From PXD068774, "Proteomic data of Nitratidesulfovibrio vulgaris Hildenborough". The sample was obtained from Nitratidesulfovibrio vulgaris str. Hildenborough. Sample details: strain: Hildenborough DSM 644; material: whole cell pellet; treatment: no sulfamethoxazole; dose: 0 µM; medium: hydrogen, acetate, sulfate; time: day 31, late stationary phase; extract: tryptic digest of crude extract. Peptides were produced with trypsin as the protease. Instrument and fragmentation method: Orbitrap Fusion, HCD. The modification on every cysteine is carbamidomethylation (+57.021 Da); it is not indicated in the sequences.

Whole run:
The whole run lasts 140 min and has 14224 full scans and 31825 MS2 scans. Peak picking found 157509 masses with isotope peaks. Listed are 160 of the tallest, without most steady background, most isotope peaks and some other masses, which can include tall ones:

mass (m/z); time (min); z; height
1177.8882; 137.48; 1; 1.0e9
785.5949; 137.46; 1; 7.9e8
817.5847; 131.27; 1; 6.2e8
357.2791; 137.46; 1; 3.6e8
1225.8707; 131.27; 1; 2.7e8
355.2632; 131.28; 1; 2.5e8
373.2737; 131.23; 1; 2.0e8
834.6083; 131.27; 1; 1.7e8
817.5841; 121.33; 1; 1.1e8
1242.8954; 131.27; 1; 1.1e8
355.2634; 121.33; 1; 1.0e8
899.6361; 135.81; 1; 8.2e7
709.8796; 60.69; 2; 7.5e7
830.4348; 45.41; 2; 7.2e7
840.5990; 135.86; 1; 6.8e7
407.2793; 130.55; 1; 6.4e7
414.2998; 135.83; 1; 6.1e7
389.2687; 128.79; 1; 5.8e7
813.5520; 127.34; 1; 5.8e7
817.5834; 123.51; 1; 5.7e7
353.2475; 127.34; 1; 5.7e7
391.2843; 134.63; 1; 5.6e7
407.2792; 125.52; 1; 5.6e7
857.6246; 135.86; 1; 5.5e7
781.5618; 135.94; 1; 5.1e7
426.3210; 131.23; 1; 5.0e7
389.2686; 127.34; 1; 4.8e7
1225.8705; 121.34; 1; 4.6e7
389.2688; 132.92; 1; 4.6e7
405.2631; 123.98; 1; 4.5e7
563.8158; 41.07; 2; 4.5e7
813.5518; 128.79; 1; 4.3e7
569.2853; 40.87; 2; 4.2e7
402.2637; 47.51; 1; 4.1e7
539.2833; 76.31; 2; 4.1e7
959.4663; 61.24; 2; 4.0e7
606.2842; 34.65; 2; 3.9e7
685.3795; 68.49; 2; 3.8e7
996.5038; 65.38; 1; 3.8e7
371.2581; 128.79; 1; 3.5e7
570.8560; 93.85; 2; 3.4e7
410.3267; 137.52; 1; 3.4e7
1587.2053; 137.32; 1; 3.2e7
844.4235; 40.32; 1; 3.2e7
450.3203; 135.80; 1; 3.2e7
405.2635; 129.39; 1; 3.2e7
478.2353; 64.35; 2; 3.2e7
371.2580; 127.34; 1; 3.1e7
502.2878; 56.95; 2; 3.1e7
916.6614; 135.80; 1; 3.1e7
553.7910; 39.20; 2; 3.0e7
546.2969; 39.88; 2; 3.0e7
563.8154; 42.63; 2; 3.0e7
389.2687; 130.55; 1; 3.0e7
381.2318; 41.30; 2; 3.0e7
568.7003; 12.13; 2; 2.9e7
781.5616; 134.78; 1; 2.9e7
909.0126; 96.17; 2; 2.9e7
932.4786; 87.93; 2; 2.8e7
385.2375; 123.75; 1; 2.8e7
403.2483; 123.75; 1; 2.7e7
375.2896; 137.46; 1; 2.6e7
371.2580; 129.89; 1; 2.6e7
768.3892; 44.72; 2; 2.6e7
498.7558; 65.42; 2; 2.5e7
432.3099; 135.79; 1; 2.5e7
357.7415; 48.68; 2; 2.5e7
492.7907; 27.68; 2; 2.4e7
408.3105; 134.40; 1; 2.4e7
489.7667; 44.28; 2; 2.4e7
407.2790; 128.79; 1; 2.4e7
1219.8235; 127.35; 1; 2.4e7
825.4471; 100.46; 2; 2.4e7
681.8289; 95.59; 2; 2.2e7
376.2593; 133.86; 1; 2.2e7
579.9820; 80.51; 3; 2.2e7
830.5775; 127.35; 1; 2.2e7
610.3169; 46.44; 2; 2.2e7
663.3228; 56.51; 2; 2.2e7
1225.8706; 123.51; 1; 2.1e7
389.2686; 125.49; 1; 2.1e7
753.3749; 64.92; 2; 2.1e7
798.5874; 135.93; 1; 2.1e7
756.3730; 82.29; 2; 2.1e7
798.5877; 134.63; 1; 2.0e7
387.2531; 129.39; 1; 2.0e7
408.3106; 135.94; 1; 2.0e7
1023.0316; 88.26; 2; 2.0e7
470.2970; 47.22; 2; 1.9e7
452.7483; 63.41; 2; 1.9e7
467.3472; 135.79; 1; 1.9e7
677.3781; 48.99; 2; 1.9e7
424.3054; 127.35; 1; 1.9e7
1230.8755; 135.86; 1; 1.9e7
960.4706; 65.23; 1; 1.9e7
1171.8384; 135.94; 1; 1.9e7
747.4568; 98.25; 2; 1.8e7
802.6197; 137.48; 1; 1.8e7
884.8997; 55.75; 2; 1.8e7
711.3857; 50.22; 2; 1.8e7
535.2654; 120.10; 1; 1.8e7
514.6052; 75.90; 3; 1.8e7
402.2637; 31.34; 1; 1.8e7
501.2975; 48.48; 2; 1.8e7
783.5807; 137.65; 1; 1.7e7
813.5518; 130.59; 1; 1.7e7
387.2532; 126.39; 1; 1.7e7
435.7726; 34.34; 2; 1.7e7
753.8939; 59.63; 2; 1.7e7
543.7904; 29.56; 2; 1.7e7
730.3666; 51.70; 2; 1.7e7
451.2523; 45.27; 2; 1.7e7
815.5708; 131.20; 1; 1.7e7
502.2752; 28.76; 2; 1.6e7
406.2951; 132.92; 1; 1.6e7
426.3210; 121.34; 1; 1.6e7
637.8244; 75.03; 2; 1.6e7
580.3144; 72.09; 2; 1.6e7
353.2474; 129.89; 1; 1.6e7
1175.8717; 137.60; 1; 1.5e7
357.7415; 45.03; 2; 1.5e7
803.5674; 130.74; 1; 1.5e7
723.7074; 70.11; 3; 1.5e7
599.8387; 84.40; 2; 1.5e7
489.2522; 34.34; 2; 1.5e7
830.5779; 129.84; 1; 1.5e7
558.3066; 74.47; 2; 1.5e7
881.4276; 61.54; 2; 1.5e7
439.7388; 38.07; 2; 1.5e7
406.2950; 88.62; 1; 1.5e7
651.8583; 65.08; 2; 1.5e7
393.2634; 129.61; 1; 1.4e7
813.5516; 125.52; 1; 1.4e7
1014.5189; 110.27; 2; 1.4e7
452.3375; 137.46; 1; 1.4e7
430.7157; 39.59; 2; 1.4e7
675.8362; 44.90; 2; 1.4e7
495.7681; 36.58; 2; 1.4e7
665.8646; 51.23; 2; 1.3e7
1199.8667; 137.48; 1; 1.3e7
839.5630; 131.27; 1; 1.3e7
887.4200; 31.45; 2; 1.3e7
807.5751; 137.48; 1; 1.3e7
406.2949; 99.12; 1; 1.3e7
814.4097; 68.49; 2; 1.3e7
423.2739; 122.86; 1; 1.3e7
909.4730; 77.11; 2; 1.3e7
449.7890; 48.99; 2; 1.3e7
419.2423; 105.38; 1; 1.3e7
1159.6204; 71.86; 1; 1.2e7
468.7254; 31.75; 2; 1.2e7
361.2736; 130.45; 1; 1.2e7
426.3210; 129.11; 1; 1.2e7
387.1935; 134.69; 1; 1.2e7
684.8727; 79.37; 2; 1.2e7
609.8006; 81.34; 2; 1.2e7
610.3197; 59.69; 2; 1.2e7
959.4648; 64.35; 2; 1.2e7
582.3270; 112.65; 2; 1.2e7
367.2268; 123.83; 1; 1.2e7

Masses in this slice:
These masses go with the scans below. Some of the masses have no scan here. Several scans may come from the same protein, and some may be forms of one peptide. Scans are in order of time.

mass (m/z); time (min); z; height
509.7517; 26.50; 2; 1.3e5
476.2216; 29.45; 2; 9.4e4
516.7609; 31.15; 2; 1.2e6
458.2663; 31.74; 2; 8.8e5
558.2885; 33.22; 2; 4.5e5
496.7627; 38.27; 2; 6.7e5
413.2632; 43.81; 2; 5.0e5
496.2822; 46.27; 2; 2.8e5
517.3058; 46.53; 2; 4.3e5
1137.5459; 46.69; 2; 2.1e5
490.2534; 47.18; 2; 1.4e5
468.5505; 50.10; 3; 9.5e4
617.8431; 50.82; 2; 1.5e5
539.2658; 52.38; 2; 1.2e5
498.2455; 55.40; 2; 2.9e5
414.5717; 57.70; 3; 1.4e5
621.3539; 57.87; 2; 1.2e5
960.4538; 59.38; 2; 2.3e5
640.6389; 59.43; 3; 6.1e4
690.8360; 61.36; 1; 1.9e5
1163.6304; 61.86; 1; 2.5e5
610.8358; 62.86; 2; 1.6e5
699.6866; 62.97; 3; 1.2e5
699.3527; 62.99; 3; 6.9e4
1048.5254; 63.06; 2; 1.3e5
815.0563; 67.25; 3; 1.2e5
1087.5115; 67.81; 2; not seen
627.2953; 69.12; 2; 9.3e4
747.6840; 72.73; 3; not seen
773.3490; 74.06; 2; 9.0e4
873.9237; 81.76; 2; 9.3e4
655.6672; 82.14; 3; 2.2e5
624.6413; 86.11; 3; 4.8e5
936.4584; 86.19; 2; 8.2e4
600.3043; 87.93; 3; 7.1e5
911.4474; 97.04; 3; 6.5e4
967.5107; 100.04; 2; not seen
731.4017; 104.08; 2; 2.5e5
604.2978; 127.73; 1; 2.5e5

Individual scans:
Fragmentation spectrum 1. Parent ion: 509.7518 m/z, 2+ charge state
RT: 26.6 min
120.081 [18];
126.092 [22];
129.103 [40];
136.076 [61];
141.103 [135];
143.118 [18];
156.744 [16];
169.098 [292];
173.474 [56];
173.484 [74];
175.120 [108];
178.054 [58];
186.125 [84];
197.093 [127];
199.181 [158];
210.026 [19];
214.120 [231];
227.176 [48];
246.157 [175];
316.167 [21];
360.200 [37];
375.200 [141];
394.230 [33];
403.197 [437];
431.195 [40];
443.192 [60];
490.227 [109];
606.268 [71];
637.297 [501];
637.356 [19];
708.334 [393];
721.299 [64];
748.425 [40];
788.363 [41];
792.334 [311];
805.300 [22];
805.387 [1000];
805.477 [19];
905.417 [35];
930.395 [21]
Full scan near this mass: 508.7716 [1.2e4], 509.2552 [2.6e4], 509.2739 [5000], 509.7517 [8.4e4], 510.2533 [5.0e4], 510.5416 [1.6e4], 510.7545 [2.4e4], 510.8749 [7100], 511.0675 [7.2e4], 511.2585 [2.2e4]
Candidates, best first: {"VNPAFDEAR": "almost certain"}
Interpreted peaks: y1 = 175.12, y2 = 246.16, y3 = 375.20, y4 = 490.23, y5 = 637.30, y6 = 708.33, y7 = 805.39, y7++ = 403.20, b2 = 214.12, y7-NH3 = 788.36, b2-NH3 = 197.09, a2 = 186.13, internal PA-CO = 141.10, internal PA = 169.10, internal PAF = 316.17, internal PAFD = 431.20, immonium F = 120.08

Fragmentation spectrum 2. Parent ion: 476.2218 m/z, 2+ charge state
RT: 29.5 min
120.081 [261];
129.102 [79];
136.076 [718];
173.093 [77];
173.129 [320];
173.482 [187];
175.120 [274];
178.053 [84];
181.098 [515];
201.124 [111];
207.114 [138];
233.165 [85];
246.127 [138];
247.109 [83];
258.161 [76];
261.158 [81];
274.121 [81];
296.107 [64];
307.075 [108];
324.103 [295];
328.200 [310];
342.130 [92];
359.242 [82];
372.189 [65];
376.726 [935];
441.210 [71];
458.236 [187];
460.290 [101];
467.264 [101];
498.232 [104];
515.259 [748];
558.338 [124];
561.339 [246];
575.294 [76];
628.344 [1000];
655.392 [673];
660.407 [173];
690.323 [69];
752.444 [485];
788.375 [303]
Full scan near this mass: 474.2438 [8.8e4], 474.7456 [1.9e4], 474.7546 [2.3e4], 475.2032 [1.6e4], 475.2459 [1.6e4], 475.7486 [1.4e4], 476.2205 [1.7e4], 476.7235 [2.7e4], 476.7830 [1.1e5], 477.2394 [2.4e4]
Candidates, best first: {"YCLGPGER": "almost certain"}
Interpreted peaks: y1 = 175.12, y4 = 458.24, y5 = 515.26, y6 = 628.34, y7 = 788.38, b2 = 324.10, y4-NH3 = 441.21, y5-NH3 = 498.23, a2 = 296.11, immonium Y = 136.08

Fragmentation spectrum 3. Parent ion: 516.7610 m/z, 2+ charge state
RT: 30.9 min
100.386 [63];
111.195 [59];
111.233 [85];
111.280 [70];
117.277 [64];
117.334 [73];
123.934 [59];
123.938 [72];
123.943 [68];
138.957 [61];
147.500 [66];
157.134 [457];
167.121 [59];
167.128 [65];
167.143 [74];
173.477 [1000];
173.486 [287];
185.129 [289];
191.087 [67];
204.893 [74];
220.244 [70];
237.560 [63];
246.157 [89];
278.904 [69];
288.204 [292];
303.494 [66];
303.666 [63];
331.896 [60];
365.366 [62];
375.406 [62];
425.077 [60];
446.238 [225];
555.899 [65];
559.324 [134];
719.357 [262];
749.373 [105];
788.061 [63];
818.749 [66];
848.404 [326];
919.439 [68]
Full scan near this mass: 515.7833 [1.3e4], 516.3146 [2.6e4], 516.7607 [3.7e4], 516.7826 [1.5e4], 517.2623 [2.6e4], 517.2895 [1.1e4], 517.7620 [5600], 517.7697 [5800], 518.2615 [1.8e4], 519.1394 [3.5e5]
Candidates, best first: {"LAECLAEAR": "almost certain"}
Interpreted peaks: y2 = 246.16, y4 = 446.24, y5 = 559.32, y6 = 719.36, y7 = 848.40, y8 = 919.44, b2 = 185.13, b2-H2O = 167.12, a2 = 157.13

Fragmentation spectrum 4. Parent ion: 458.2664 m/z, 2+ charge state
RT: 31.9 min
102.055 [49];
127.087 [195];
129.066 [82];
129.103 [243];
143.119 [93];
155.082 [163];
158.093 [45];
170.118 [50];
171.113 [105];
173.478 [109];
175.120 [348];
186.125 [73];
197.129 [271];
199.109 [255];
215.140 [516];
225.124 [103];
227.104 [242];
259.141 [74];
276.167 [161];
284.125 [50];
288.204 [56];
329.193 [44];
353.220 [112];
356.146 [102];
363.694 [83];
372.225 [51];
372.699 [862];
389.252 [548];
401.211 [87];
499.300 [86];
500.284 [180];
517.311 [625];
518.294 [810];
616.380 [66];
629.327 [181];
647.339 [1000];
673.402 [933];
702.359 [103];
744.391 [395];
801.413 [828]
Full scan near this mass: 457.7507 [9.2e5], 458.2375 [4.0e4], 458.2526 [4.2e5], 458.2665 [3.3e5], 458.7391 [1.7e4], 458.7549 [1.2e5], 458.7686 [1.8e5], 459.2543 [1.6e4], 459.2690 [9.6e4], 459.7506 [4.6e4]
Candidates, best first: {"EIGVQTIR": "almost certain"}
Interpreted peaks: y1 = 175.12, y2 = 288.20, y3 = 389.25, y4 = 517.31, y5 = 616.38, y6 = 673.40, y1-NH3 = 158.09, y3-NH3 = 372.23, y4-H2O = 499.30, y4-NH3 = 500.28, b2-H2O = 225.12, a1 = 102.06, a2 = 215.14
Probably co-isolated: LGPEEITR/2 at m/z 457.75, with b2 = 171.11, y2 = 276.17, y4 = 518.29, y5 = 647.34, y6 = 744.39, y7 = 801.41

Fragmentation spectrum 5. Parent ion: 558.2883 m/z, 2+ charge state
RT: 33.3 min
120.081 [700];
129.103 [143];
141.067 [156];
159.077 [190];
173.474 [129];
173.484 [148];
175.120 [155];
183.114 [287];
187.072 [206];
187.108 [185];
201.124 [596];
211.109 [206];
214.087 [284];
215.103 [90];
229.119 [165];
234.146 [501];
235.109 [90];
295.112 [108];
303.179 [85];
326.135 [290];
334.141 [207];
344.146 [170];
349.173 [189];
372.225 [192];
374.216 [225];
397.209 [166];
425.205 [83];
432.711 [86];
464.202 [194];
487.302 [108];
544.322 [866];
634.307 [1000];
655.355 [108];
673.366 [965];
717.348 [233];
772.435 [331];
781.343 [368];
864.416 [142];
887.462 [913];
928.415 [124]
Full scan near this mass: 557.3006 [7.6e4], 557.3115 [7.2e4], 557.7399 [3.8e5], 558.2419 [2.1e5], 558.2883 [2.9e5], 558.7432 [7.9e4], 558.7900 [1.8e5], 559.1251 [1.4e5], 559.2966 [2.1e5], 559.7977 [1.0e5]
Candidates, best first: {"EVDVEGLAQR": "almost certain"}
Interpreted peaks: y1 = 175.12, y2 = 303.18, y3 = 374.22, y4 = 487.30, y5 = 544.32, y6 = 673.37, y7 = 772.44, y8 = 887.46, b2 = 229.12, b3 = 344.15, y6-H2O = 655.36, b2-H2O = 211.11, b3-H2O = 326.14, b4-H2O = 425.21, a2 = 201.12, internal VD-CO = 187.11, internal VD = 215.10
Probably co-isolated: ADFM[Oxidation]GLDDSK/2 at m/z 557.74, with b2 = 187.07, y2 = 234.15, b3 = 334.14, y3 = 349.17, y4 = 464.20, y6 = 634.31, y7 = 781.34, y8 = 928.42

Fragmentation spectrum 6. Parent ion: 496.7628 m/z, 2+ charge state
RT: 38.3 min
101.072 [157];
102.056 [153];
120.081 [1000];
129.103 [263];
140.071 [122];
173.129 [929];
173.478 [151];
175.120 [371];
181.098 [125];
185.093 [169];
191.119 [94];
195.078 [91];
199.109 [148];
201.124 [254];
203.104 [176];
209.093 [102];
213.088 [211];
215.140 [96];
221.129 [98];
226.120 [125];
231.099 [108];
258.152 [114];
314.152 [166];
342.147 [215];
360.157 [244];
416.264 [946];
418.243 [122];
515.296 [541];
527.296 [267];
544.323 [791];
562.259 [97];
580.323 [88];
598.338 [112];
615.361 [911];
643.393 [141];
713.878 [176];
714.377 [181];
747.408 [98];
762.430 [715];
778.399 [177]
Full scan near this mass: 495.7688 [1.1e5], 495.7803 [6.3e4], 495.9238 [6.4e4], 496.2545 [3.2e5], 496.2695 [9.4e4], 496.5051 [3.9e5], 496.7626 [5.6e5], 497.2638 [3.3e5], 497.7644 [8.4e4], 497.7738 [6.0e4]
Candidates, best first: {"ETFAQGALR": "almost certain"}
Interpreted peaks: y1 = 175.12, y4 = 416.26, y5 = 544.32, y6 = 615.36, y7 = 762.43, b2 = 231.10, y5-NH3 = 527.30, y6-NH3 = 598.34, b2-H2O = 213.09, b3-H2O = 360.16, a1 = 102.06, a2 = 203.10, immonium Q = 101.07, immonium F = 120.08

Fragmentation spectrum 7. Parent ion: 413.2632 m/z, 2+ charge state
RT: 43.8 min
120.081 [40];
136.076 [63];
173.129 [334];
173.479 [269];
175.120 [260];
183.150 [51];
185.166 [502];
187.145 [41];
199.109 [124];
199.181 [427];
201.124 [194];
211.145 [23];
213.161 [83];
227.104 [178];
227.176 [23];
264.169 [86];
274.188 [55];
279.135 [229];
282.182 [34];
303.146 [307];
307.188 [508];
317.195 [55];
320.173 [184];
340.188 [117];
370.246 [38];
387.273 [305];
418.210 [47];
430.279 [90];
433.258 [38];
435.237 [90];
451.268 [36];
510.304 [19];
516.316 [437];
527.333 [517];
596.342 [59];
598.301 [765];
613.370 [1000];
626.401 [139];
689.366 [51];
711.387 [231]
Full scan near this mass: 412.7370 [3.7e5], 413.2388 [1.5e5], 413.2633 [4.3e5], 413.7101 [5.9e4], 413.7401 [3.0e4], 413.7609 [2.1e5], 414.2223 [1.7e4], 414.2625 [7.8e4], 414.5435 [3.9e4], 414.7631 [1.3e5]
Candidates, best first: {"VLPELVR": "highly likely"}
Interpreted peaks: y1 = 175.12, y2 = 274.19, y3 = 387.27, y4 = 516.32, y5 = 613.37, y5++ = 307.19, b2 = 213.16, y3-NH3 = 370.25, y5-NH3 = 596.34, a2 = 185.17, internal LP-CO = 183.15, internal PE-CO = 199.11, internal LP = 211.15, internal PE = 227.10, internal LPE = 340.19

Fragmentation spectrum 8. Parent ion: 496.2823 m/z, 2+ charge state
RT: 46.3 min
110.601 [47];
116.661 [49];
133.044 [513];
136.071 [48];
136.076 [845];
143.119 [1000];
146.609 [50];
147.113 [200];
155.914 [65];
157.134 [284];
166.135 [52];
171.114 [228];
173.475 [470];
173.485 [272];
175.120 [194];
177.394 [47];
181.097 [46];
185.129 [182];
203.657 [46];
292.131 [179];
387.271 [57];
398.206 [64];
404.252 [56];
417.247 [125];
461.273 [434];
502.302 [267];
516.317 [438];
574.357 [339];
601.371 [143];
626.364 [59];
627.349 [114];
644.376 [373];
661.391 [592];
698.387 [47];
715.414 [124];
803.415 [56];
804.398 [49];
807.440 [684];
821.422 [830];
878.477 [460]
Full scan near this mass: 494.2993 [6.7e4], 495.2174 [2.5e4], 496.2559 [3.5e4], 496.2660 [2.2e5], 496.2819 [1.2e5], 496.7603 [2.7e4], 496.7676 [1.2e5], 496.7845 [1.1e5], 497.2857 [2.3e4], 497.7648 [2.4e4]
Candidates, best first: {"LAYQVLER": "almost certain"}
Interpreted peaks: y1 = 175.12, y3 = 417.25, y4 = 516.32, y5 = 644.38, y6 = 807.44, y7 = 878.48, b2 = 185.13, y5-H2O = 626.36, y5-NH3 = 627.35, a2 = 157.13, immonium Y = 136.08
Probably co-isolated: GLCSLGSAVK/2 at m/z 496.27, with y1 = 147.11, b2 = 171.11, y4 = 404.25, y5 = 461.27, y6 = 574.36, y7 = 661.39, y8 = 821.42

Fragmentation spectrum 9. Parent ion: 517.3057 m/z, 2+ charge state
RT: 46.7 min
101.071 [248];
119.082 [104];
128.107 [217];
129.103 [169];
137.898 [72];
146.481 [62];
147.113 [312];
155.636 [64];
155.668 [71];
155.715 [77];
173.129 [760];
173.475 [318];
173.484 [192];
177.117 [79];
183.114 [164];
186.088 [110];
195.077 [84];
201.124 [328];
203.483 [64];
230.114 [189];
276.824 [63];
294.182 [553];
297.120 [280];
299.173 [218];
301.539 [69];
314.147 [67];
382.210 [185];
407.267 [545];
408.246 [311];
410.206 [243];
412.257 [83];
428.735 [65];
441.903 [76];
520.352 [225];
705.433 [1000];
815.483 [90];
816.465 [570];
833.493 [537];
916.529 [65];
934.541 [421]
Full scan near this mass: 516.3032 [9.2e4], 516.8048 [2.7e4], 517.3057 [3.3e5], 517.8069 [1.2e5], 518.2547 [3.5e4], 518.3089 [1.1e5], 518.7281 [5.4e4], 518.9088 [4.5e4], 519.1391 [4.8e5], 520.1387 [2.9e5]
Candidates, best first: {"VTQGQILFK": "almost certain"}
Interpreted peaks: y1 = 147.11, y2 = 294.18, y3 = 407.27, y4 = 520.35, y6 = 705.43, y7 = 833.49, y8 = 934.54, b2 = 201.12, y1-H2O = 129.10, y7-NH3 = 816.47, y8-H2O = 916.53, b2-H2O = 183.11, a2 = 173.13, internal QG = 186.09, internal TQ = 230.11, internal GQI = 299.17, internal QGQ = 314.15, internal GQIL = 412.26, immonium Q = 101.07

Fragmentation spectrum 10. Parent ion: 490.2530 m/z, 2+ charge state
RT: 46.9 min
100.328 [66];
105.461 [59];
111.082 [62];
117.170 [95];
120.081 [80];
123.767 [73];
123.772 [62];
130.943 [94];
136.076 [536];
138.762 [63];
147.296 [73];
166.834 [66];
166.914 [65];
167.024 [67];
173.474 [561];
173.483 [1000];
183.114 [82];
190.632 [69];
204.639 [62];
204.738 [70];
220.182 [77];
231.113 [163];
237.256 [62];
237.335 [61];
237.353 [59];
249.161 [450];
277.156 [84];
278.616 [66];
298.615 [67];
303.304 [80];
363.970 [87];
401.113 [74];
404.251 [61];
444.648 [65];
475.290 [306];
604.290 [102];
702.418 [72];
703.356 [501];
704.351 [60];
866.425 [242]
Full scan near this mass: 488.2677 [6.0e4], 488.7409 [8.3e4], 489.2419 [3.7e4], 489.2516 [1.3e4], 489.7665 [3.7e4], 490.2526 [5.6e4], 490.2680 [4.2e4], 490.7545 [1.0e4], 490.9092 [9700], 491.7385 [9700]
Candidates, best first: {"LYVDWQR": "highly likely"}
Interpreted peaks: y4 = 604.29, y5 = 703.36, y6 = 866.43, b2 = 277.16, a2 = 249.16, immonium Y = 136.08

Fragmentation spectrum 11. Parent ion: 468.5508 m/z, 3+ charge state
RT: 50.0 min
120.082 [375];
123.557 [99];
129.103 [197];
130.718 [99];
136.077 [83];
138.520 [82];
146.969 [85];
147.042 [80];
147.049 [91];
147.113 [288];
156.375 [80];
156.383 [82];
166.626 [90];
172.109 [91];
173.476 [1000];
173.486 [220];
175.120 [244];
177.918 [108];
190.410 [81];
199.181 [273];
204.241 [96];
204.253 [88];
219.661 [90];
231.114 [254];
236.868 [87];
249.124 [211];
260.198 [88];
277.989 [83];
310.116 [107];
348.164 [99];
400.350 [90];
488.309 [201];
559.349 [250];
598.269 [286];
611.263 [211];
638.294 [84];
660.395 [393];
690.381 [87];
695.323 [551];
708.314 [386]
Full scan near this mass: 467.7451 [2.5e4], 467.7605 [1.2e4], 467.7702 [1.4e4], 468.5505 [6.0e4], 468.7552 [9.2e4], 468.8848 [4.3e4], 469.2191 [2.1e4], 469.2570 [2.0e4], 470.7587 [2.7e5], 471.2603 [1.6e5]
Candidates, best first: {"GHDITNAPMYER": "highly likely"}
Interpreted peaks: y1 = 175.12, y4 = 598.27, y5 = 695.32, y5++ = 348.16, b3 = 310.12, b6 = 638.29, immonium Y = 136.08

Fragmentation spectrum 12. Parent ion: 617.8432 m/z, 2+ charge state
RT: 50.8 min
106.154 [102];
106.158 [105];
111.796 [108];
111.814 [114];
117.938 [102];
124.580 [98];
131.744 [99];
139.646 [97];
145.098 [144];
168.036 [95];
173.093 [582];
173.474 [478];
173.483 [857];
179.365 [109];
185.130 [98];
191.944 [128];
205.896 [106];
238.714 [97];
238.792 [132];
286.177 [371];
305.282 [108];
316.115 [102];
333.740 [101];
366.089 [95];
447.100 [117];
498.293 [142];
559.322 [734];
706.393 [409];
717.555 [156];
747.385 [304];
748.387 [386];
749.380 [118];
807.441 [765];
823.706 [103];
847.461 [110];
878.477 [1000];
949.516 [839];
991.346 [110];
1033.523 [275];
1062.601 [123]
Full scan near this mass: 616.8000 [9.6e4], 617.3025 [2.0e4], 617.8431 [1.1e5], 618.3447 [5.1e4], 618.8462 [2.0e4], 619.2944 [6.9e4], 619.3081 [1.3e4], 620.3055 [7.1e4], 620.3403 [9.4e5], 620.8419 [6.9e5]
Candidates, best first: {"TALAATFPTVSR": "almost certain"}
Interpreted peaks: y5 = 559.32, y6 = 706.39, y7 = 807.44, y8 = 878.48, y9 = 949.52, y10 = 1062.60, b2 = 173.09, b3 = 286.18, a2 = 145.10, internal AL = 185.13

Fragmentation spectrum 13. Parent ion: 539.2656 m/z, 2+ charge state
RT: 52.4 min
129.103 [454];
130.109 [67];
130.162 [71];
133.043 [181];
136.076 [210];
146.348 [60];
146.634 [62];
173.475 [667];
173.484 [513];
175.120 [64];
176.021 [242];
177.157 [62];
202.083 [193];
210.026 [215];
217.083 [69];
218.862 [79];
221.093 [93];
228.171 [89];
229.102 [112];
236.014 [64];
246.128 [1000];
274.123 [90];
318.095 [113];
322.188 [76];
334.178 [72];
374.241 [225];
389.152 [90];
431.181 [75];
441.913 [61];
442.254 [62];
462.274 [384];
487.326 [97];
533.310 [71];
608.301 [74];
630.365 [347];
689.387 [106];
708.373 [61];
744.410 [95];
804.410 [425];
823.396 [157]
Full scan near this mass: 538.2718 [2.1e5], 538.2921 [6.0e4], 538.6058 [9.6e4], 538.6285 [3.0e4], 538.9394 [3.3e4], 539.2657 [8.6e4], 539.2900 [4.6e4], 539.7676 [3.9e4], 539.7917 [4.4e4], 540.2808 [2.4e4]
Candidates, best first: {"CLDSDIKGGL": "highly likely"}
Interpreted peaks: y4 = 374.24, y5 = 487.33, y7 = 689.39, y8 = 804.41, b2 = 274.12, b3 = 389.15, a1 = 133.04, a2 = 246.13, internal DSD = 318.10, internal LDSD = 431.18

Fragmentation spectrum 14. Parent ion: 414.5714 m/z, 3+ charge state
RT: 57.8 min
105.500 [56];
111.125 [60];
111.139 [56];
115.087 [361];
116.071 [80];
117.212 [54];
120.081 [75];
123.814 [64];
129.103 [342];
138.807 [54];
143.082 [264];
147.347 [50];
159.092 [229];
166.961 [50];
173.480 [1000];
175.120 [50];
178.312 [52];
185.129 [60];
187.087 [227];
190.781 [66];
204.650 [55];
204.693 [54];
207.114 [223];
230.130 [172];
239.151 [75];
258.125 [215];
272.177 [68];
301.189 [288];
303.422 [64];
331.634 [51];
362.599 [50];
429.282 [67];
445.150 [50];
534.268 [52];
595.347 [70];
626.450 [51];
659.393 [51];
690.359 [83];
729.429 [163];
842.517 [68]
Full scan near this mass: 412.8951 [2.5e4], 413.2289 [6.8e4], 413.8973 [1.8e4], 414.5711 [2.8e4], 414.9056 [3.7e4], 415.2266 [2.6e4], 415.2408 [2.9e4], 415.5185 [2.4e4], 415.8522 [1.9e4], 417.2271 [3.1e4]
Candidates, best first: {"AAAWLATQKPGK": "highly likely"}
Interpreted peaks: y3 = 301.19, y4 = 429.28, y7 = 729.43, y8 = 842.52, b2 = 143.08, y1-H2O = 129.10, a2 = 115.09, immonium W = 159.09

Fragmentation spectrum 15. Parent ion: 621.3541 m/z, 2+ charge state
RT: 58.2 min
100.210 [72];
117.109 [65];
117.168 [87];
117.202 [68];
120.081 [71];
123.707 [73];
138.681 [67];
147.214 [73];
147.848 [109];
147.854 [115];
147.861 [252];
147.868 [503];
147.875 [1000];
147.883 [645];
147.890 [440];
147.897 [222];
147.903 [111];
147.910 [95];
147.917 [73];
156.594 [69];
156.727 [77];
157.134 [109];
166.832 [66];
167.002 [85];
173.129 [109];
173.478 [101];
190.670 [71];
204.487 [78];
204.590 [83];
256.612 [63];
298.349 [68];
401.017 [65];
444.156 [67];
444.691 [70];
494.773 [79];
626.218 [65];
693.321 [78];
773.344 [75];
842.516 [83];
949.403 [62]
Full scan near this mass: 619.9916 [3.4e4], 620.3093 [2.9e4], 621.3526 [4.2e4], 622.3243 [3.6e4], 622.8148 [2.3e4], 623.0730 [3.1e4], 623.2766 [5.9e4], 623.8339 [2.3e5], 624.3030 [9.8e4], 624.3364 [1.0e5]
Candidates, best first: {"AAAWLATQKPGK": "about even"}
Interpreted peaks: y8 = 842.52

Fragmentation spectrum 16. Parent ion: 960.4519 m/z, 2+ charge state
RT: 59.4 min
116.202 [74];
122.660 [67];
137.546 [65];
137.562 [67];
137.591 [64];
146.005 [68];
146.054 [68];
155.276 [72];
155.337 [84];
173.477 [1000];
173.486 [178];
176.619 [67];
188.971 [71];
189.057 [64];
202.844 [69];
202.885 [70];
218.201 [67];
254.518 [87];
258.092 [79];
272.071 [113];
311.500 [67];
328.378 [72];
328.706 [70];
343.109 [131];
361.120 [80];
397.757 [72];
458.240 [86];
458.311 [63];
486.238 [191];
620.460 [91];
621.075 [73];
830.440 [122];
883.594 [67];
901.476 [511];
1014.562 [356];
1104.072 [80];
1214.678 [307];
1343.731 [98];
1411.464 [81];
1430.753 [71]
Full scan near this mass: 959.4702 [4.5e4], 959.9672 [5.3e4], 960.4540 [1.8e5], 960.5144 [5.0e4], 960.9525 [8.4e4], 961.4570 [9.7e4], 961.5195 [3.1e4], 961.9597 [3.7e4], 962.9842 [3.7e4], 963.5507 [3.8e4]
Candidates, best first: {"ECAESESLLAENEAVIR": "almost certain"}
Interpreted peaks: y4 = 458.31, y7 = 830.44, y8 = 901.48, y9 = 1014.56, y11 = 1214.68, y12 = 1343.73, y13 = 1430.75, b3 = 361.12, b2-H2O = 272.07, b3-H2O = 343.11

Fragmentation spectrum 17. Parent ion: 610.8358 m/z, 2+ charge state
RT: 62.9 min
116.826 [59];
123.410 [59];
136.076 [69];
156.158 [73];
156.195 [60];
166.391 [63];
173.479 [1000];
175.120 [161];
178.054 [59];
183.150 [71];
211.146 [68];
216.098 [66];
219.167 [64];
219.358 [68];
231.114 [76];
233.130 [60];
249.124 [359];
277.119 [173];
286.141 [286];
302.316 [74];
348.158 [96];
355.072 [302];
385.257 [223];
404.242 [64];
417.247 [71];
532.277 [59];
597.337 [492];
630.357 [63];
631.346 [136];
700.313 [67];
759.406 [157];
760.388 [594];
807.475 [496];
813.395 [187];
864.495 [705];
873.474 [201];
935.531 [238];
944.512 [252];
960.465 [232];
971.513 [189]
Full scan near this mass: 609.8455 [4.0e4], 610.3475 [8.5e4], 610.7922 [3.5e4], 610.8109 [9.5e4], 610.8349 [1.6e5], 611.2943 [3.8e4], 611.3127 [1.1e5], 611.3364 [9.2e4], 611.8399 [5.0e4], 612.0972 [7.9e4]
Candidates, best first: {"GDLAGPLPDLPR": "almost certain"}
Interpreted peaks: y1 = 175.12, y3 = 385.26, y5 = 597.34, y7 = 807.48, y7++ = 404.24, y8 = 864.50, y9 = 935.53, b3 = 286.14

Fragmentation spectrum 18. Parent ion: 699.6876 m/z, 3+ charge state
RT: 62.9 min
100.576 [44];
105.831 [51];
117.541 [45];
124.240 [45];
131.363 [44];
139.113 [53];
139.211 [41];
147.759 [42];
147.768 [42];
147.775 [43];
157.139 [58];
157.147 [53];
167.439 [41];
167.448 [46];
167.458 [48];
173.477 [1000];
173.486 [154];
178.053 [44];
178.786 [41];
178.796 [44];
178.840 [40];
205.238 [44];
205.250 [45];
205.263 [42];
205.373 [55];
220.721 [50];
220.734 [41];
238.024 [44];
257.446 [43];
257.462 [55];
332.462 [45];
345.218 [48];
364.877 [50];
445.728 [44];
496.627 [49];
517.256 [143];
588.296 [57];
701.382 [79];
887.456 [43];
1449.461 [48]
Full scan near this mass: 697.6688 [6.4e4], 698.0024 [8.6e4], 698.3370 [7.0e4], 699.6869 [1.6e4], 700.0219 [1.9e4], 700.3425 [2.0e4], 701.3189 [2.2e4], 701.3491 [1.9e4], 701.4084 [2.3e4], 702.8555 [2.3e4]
Candidates, best first: {"AAVLAATGAGEPEAGELAPNMR via the M+1 peak": "about even"}
Interpreted peaks: y4 = 517.26, y5 = 588.30, y6 = 701.38, y8 = 887.46

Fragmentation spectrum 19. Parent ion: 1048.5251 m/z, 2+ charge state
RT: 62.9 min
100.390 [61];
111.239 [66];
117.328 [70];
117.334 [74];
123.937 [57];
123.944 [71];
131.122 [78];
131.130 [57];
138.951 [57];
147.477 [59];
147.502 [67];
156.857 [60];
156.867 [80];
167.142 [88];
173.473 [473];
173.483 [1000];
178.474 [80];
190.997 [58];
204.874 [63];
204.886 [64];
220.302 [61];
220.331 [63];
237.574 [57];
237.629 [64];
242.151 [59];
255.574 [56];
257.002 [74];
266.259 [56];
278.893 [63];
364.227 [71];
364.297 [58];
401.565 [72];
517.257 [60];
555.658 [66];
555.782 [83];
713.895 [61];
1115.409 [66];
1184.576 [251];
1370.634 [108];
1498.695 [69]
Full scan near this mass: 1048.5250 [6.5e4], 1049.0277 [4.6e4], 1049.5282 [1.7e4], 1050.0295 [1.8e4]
Candidates, best first: {"AAVLAATGAGEPEAGELAPNMR": "about even"}
Interpreted peaks: y4 = 517.26, y11 = 1184.58, y13 = 1370.63, y15 = 1498.70, b3 = 242.15

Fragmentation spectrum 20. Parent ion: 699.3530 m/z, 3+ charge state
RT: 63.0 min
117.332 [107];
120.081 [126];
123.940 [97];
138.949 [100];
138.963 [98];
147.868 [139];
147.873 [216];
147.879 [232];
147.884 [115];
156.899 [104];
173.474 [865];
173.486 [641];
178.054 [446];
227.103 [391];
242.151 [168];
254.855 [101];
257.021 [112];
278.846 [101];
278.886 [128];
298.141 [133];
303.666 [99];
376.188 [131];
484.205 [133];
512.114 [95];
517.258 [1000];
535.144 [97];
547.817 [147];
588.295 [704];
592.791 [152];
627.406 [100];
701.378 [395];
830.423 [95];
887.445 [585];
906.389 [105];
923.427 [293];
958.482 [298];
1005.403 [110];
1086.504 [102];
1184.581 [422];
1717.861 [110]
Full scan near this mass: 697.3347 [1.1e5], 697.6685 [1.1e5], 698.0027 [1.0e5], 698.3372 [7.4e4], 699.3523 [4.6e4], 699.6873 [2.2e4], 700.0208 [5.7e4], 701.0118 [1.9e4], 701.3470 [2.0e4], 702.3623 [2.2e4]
Candidates, best first: {"AAVLAATGAGEPEAGELAPNMR": "highly likely"}
Interpreted peaks: y4 = 517.26, y5 = 588.30, y6 = 701.38, y7 = 830.42, y8 = 887.45, y9 = 958.48, y11 = 1184.58, y11++ = 592.79, b3 = 242.15, internal PEA = 298.14, internal PEAGE = 484.21

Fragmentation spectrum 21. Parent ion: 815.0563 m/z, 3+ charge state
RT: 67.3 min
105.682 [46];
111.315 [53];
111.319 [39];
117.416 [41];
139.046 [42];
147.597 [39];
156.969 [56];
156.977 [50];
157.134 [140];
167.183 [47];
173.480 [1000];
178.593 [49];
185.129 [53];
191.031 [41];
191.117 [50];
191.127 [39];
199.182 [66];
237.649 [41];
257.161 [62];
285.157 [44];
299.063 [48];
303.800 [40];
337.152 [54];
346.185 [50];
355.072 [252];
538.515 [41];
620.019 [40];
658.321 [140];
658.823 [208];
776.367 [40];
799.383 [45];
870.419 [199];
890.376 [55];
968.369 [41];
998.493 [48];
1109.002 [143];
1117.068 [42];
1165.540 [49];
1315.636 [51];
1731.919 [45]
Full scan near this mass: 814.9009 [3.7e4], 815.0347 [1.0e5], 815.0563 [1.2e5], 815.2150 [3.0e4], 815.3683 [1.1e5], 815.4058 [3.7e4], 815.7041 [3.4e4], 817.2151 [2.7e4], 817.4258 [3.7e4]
Candidates, best first: none found

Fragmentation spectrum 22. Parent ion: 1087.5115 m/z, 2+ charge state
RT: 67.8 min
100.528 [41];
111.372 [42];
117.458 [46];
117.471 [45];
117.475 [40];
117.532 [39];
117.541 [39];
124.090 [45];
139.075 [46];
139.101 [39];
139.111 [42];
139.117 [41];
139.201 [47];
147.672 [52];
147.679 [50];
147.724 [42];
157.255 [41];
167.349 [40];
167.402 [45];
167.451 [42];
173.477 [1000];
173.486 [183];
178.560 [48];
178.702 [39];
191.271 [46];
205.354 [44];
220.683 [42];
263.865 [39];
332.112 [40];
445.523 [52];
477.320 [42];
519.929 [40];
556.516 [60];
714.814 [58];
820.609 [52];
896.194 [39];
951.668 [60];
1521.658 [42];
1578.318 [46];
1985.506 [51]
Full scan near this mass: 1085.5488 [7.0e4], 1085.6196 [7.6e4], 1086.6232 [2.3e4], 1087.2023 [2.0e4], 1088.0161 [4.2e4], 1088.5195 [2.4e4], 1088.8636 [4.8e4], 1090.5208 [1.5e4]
Candidates, best first: not identified

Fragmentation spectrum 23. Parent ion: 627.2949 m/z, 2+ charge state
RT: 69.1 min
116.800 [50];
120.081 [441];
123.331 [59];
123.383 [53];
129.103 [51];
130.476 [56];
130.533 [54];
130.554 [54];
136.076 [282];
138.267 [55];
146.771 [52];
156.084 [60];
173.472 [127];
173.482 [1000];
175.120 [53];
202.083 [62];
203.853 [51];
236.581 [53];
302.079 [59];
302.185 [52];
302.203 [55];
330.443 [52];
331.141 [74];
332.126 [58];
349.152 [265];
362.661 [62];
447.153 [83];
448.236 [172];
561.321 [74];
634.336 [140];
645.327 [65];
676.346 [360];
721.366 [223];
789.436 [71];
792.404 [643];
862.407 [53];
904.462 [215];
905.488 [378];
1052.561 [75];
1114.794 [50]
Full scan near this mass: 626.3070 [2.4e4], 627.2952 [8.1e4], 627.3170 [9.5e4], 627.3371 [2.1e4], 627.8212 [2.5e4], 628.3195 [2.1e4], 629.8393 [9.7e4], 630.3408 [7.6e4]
Candidates, best first: {"EGYDLDLLCR": "almost certain"}
Interpreted peaks: y1 = 175.12, y3 = 448.24, y4 = 561.32, y5 = 676.35, y6 = 789.44, y7 = 904.46, b3-H2O = 332.13, b4-H2O = 447.15, immonium Y = 136.08
Probably co-isolated: NSFIASFTNPR/2 at m/z 627.32, with b2 = 202.08, b3 = 349.15, y5 = 634.34, y6 = 721.37, y7 = 792.40, y8 = 905.49, y9 = 1052.56

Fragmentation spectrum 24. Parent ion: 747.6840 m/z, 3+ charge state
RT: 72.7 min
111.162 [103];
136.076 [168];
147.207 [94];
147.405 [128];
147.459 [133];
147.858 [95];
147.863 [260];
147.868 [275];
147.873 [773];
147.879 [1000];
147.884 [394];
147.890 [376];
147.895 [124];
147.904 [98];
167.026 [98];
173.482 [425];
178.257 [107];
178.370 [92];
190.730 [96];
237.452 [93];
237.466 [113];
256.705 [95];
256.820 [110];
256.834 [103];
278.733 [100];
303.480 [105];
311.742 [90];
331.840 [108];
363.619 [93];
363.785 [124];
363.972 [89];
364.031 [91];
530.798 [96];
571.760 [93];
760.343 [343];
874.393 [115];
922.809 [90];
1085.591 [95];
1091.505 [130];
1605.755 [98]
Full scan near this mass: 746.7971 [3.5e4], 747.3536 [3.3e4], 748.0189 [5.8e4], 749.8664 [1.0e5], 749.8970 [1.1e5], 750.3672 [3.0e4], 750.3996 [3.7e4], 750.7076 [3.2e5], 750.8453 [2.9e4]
Candidates, best first: {"VNPEHSEGAVAIYNPCSPGSR": "about even"}
Interpreted peaks: y7 = 760.34, y8 = 874.39, b11 = 1091.51, immonium Y = 136.08

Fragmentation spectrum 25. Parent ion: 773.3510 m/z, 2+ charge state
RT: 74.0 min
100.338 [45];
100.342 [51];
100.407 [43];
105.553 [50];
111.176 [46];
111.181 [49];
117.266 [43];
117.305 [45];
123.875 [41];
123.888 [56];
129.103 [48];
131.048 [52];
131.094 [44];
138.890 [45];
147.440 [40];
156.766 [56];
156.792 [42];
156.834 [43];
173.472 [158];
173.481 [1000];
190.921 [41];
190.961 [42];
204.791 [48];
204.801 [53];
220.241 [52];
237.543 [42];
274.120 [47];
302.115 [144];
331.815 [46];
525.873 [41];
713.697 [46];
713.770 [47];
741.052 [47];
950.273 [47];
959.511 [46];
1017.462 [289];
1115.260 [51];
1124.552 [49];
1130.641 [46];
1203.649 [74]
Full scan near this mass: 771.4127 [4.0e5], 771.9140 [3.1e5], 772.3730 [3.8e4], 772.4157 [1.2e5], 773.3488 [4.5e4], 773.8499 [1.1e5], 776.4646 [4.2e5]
Candidates, best first: {"DWNLPDVACYHR": "about even"}
Interpreted peaks: y8 = 1017.46, b2 = 302.12, a2 = 274.12

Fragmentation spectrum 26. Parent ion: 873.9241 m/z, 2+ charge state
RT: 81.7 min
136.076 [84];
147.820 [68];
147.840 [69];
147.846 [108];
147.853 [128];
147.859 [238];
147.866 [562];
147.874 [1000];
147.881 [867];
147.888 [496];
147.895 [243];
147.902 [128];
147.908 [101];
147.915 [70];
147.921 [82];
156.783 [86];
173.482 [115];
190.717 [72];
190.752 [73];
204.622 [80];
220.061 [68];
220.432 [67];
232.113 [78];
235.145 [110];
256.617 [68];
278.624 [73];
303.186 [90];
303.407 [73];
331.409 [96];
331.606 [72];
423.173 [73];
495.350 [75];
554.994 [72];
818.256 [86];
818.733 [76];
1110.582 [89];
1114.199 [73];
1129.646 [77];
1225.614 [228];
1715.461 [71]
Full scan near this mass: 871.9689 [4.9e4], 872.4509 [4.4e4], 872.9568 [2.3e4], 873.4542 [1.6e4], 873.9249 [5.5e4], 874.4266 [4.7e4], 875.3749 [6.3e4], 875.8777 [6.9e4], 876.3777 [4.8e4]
Candidates, best first: {"YVCVDGPVFSYAELK": "about even"}
Interpreted peaks: y10 = 1110.58, y11 = 1225.61, b3 = 423.17, a2 = 235.15, immonium Y = 136.08

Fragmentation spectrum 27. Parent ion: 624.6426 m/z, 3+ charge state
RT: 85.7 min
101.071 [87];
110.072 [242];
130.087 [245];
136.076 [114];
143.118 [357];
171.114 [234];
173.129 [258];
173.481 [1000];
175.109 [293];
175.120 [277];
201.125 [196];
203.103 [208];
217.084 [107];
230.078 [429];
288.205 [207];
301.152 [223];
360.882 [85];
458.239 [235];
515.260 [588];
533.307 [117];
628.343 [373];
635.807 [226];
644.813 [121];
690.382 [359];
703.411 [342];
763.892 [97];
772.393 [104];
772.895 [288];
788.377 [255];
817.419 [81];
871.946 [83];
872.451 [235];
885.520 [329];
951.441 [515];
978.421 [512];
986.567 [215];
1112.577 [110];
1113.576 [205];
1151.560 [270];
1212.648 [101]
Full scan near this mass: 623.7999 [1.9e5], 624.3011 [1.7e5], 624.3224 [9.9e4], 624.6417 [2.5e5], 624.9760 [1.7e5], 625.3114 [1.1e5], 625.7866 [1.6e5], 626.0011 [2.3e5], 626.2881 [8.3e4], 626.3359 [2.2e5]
Against scan 2, this peptide measures about 920.48 Da heavier. Shared peaks include that scan's y1, y4, y5, y6 and y7.
Candidates, best first: {"GGDVVGVHTVYCLGPGER": "almost certain"}
Interpreted peaks: y1 = 175.12, y4 = 458.24, y5 = 515.26, y6 = 628.34, y7 = 788.38, y8 = 951.44, y10 = 1151.56, y11++ = 644.81, y14++ = 772.39, b3 = 230.08, y11-H2O++ = 635.81, immonium H = 110.07, immonium Y = 136.08

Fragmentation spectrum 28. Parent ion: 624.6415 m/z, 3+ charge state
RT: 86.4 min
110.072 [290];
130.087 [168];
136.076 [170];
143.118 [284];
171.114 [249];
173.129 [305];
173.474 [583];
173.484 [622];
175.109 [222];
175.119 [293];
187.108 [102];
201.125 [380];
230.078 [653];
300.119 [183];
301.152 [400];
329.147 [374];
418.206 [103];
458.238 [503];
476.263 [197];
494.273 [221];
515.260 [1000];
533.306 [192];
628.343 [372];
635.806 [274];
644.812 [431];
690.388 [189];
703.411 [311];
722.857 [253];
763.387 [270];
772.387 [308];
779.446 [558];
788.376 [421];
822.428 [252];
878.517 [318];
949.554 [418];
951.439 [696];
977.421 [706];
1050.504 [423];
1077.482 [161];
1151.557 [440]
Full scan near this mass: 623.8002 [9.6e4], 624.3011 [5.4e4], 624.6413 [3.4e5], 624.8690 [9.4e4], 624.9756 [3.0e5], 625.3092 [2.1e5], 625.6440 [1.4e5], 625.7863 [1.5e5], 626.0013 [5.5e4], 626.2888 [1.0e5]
The same precursor as scan 27. Recurring here: scan 27's y4, y5, y6, y7, y8, y10, y11++ and y14++.
Candidates, best first: {"GGDVVGVHTVYCLGPGER": "almost certain"}
Interpreted peaks: y1 = 175.12, y4 = 458.24, y5 = 515.26, y6 = 628.34, y7 = 788.38, y8 = 951.44, y9 = 1050.50, y10 = 1151.56, y11++ = 644.81, y13++ = 722.86, y14++ = 772.39, b3 = 230.08, b4 = 329.15, y11-H2O++ = 635.81, y14-H2O++ = 763.39, a4 = 301.15, internal LG-CO = 143.12, internal LG = 171.11, internal TV-CO = 173.13, internal TV = 201.13, immonium H = 110.07, immonium Y = 136.08

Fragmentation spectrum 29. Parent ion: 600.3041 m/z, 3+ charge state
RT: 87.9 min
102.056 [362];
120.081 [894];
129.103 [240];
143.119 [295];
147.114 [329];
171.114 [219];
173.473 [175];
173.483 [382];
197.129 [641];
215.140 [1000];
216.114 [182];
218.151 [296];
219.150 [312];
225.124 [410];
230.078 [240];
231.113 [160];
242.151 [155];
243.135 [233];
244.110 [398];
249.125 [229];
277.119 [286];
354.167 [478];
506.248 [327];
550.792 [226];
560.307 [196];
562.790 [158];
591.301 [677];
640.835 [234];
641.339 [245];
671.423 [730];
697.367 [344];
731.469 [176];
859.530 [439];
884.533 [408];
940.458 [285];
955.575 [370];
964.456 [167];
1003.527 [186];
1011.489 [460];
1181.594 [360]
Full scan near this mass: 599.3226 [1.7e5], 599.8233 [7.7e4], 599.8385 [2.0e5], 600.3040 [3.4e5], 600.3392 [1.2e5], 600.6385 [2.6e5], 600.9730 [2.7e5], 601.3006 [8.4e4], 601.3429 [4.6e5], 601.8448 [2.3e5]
Candidates, best first: {"ELEFVGLADQHDNLAK": "almost certain"}
Interpreted peaks: y1 = 147.11, y2 = 218.15, y5 = 560.31, y6 = 697.37, y8 = 940.46, y9 = 1011.49, y9++ = 506.25, y10++ = 562.79, y11 = 1181.59, y11++ = 591.30, y12++ = 640.84, b2 = 243.14, y1-H2O = 129.10, b2-H2O = 225.12, b3-H2O = 354.17, a1 = 102.06, a2 = 215.14, internal GL-CO = 143.12, internal GL = 171.11, internal DN = 230.08, internal GLA = 242.15, internal EF-CO = 249.13, internal EF = 277.12, immonium F = 120.08, y12++ iso1 = 641.34

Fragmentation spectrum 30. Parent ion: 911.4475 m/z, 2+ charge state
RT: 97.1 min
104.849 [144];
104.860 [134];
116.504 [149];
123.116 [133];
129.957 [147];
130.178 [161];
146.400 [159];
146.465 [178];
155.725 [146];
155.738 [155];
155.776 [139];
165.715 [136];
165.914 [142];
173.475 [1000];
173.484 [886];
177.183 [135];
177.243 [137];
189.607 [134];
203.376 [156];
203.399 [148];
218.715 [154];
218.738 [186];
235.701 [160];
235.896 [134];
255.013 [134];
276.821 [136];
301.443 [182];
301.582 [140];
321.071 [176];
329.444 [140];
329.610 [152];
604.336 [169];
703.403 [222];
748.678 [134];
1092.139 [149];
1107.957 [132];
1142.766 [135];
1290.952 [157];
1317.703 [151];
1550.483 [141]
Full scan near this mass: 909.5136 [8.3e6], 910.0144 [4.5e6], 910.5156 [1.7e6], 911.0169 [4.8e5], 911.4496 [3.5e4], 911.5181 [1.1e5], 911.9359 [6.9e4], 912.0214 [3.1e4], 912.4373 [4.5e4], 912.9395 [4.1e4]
Candidates, best first: unassigned

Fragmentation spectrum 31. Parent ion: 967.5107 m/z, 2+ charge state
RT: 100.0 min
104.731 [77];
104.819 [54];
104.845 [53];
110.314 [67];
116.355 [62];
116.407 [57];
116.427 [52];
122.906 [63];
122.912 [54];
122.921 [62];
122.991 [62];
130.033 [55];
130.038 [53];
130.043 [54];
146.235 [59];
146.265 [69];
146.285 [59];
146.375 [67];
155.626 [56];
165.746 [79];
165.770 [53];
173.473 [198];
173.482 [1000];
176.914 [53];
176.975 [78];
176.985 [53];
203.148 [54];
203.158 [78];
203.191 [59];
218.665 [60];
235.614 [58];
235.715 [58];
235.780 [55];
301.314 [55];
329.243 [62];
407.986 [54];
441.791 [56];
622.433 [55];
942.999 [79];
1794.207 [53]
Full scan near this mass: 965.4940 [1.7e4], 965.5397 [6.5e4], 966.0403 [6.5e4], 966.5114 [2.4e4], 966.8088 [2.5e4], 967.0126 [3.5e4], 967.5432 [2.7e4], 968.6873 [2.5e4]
Candidates, best first: no reliable match

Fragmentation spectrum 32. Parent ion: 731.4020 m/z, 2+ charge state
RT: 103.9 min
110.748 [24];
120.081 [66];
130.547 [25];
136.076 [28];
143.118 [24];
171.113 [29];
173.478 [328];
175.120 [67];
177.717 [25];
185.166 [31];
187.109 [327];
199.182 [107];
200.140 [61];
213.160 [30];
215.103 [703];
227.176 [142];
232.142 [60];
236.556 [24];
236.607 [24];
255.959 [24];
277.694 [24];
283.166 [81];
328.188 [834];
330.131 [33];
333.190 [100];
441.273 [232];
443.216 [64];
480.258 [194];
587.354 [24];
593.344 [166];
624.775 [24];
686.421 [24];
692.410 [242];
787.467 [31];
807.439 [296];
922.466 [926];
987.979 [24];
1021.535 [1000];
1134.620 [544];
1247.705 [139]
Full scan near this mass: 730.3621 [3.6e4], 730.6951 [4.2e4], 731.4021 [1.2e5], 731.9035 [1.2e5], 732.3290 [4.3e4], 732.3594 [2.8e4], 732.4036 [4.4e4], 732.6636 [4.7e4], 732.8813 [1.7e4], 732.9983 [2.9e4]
Candidates, best first: {"DVLLVDDVLFTGR": "almost certain"}
Interpreted peaks: y1 = 175.12, y2 = 232.14, y3 = 333.19, y4 = 480.26, y5 = 593.34, y6 = 692.41, y7 = 807.44, y8 = 922.47, y9 = 1021.54, y10 = 1134.62, y11 = 1247.71, b2 = 215.10, b3 = 328.19, b4 = 441.27, a2 = 187.11, internal VL-CO = 185.17, internal LL-CO = 199.18, internal VL = 213.16, internal LL = 227.18, internal VDD = 330.13, internal LVDD = 443.22, immonium F = 120.08

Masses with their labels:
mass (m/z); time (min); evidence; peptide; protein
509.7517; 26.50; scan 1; VNPAFDEAR; TPR domain protein (Q726J5)
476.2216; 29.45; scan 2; YCLGPGER; dapB
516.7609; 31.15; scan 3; LAECLAEAR; dapB
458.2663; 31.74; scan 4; EIGVQTIR; dapB
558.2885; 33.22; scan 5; EVDVEGLAQR; SUF system FeS assembly ATPase SufC, putative (Q72DA7)
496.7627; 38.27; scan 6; ETFAQGALR; dapB
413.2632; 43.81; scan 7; VLPELVR; dapB
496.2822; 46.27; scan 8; LAYQVLER; pyrR
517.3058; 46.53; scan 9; VTQGQILFK; SUF system FeS assembly ATPase SufC, putative (Q72DA7)
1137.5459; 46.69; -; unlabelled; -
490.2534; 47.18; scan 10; LYVDWQR; TPR domain protein (Q726J5)
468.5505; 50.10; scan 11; GHDITNAPMYER; SUF system FeS assembly ATPase SufC, putative (Q72DA7)
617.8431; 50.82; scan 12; TALAATFPTVSR; histidine kinase (Q72FU4)
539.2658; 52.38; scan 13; CLDSDIKGGL; SUF system FeS assembly ATPase SufC, putative (Q72DA7)
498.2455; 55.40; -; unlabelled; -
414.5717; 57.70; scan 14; AAAWLATQKPGK; dapB
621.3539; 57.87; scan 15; AAAWLATQKPGK (uncertain); dapB, if the peptide is right
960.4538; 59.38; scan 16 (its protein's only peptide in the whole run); ECAESESLLAENEAVIR; Phosphatidylglycerol lysyltransferase C-terminal domain-containing protein (Q728P9) (rests on one peptide)
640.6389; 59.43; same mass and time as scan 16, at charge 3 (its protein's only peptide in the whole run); ECAESESLLAENEAVIR; Phosphatidylglycerol lysyltransferase C-terminal domain-containing protein (Q728P9) (rests on one peptide)
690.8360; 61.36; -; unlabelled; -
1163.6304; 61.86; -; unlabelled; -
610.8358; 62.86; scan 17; GDLAGPLPDLPR; histidine kinase (Q72FU4)
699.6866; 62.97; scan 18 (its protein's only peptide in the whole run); AAVLAATGAGEPEAGELAPNMR via the M+1 peak (uncertain); mnmE, if the peptide is right (rests on one peptide)
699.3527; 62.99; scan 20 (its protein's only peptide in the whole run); AAVLAATGAGEPEAGELAPNMR; mnmE (rests on one peptide)
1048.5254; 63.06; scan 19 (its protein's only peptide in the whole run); AAVLAATGAGEPEAGELAPNMR (uncertain); mnmE, if the peptide is right (rests on one peptide)
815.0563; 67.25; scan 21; unlabelled; -
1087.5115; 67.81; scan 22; unlabelled; -
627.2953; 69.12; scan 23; EGYDLDLLCR; nspC
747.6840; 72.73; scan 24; VNPEHSEGAVAIYNPCSPGSR (uncertain); nspC, if the peptide is right
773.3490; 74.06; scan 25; DWNLPDVACYHR (uncertain); dapB, if the peptide is right
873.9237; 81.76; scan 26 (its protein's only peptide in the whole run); YVCVDGPVFSYAELK (uncertain); Hydrogenase, putative (Q729F2), if the peptide is right (rests on one peptide)
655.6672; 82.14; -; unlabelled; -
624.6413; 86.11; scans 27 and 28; GGDVVGVHTVYCLGPGER; dapB
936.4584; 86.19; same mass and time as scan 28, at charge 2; GGDVVGVHTVYCLGPGER; dapB
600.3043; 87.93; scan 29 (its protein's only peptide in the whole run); ELEFVGLADQHDNLAK; Branched-chain amino acid ABC transporter, ATP binding protein (Q72E64) (rests on one peptide)
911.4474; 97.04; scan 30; unlabelled; -
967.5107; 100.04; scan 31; unlabelled; -
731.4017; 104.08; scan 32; DVLLVDDVLFTGR; pyrR
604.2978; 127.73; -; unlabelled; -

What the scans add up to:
- Scans 1 and 10: 2 peptides of TPR domain protein (DVU_3112, Q726J5). These scans cover residues 227-233 and 247-255 of its 267 residues.
- Scans 2, 3, 4, 6, 7, 14, 27 and 28: 7 peptides of 4-hydroxy-tetrahydrodipicolinate reductase (dapB, Q72BM6). These scans cover residues 129-135, 164-172, 195-220 and 231-251 of its 259 residues. Scans 15 and 25 may belong here too.
- Scans 5, 9, 11 and 13: 4 peptides of SUF system FeS assembly ATPase SufC, putative (DVU_1022, Q72DA7). These scans cover residues 55-75, 107-116 and 249-258 of its 258 residues.
- Scans 8 and 32: 2 peptides of Bifunctional protein PyrR (pyrR, Q72CA0). These scans cover residues 19-26 and 97-109 of its 178 residues.
- Scans 12 and 17: 2 peptides of histidine kinase (DVU_0119, Q72FU4). These scans cover residues 122-133 and 219-230 of its 554 residues.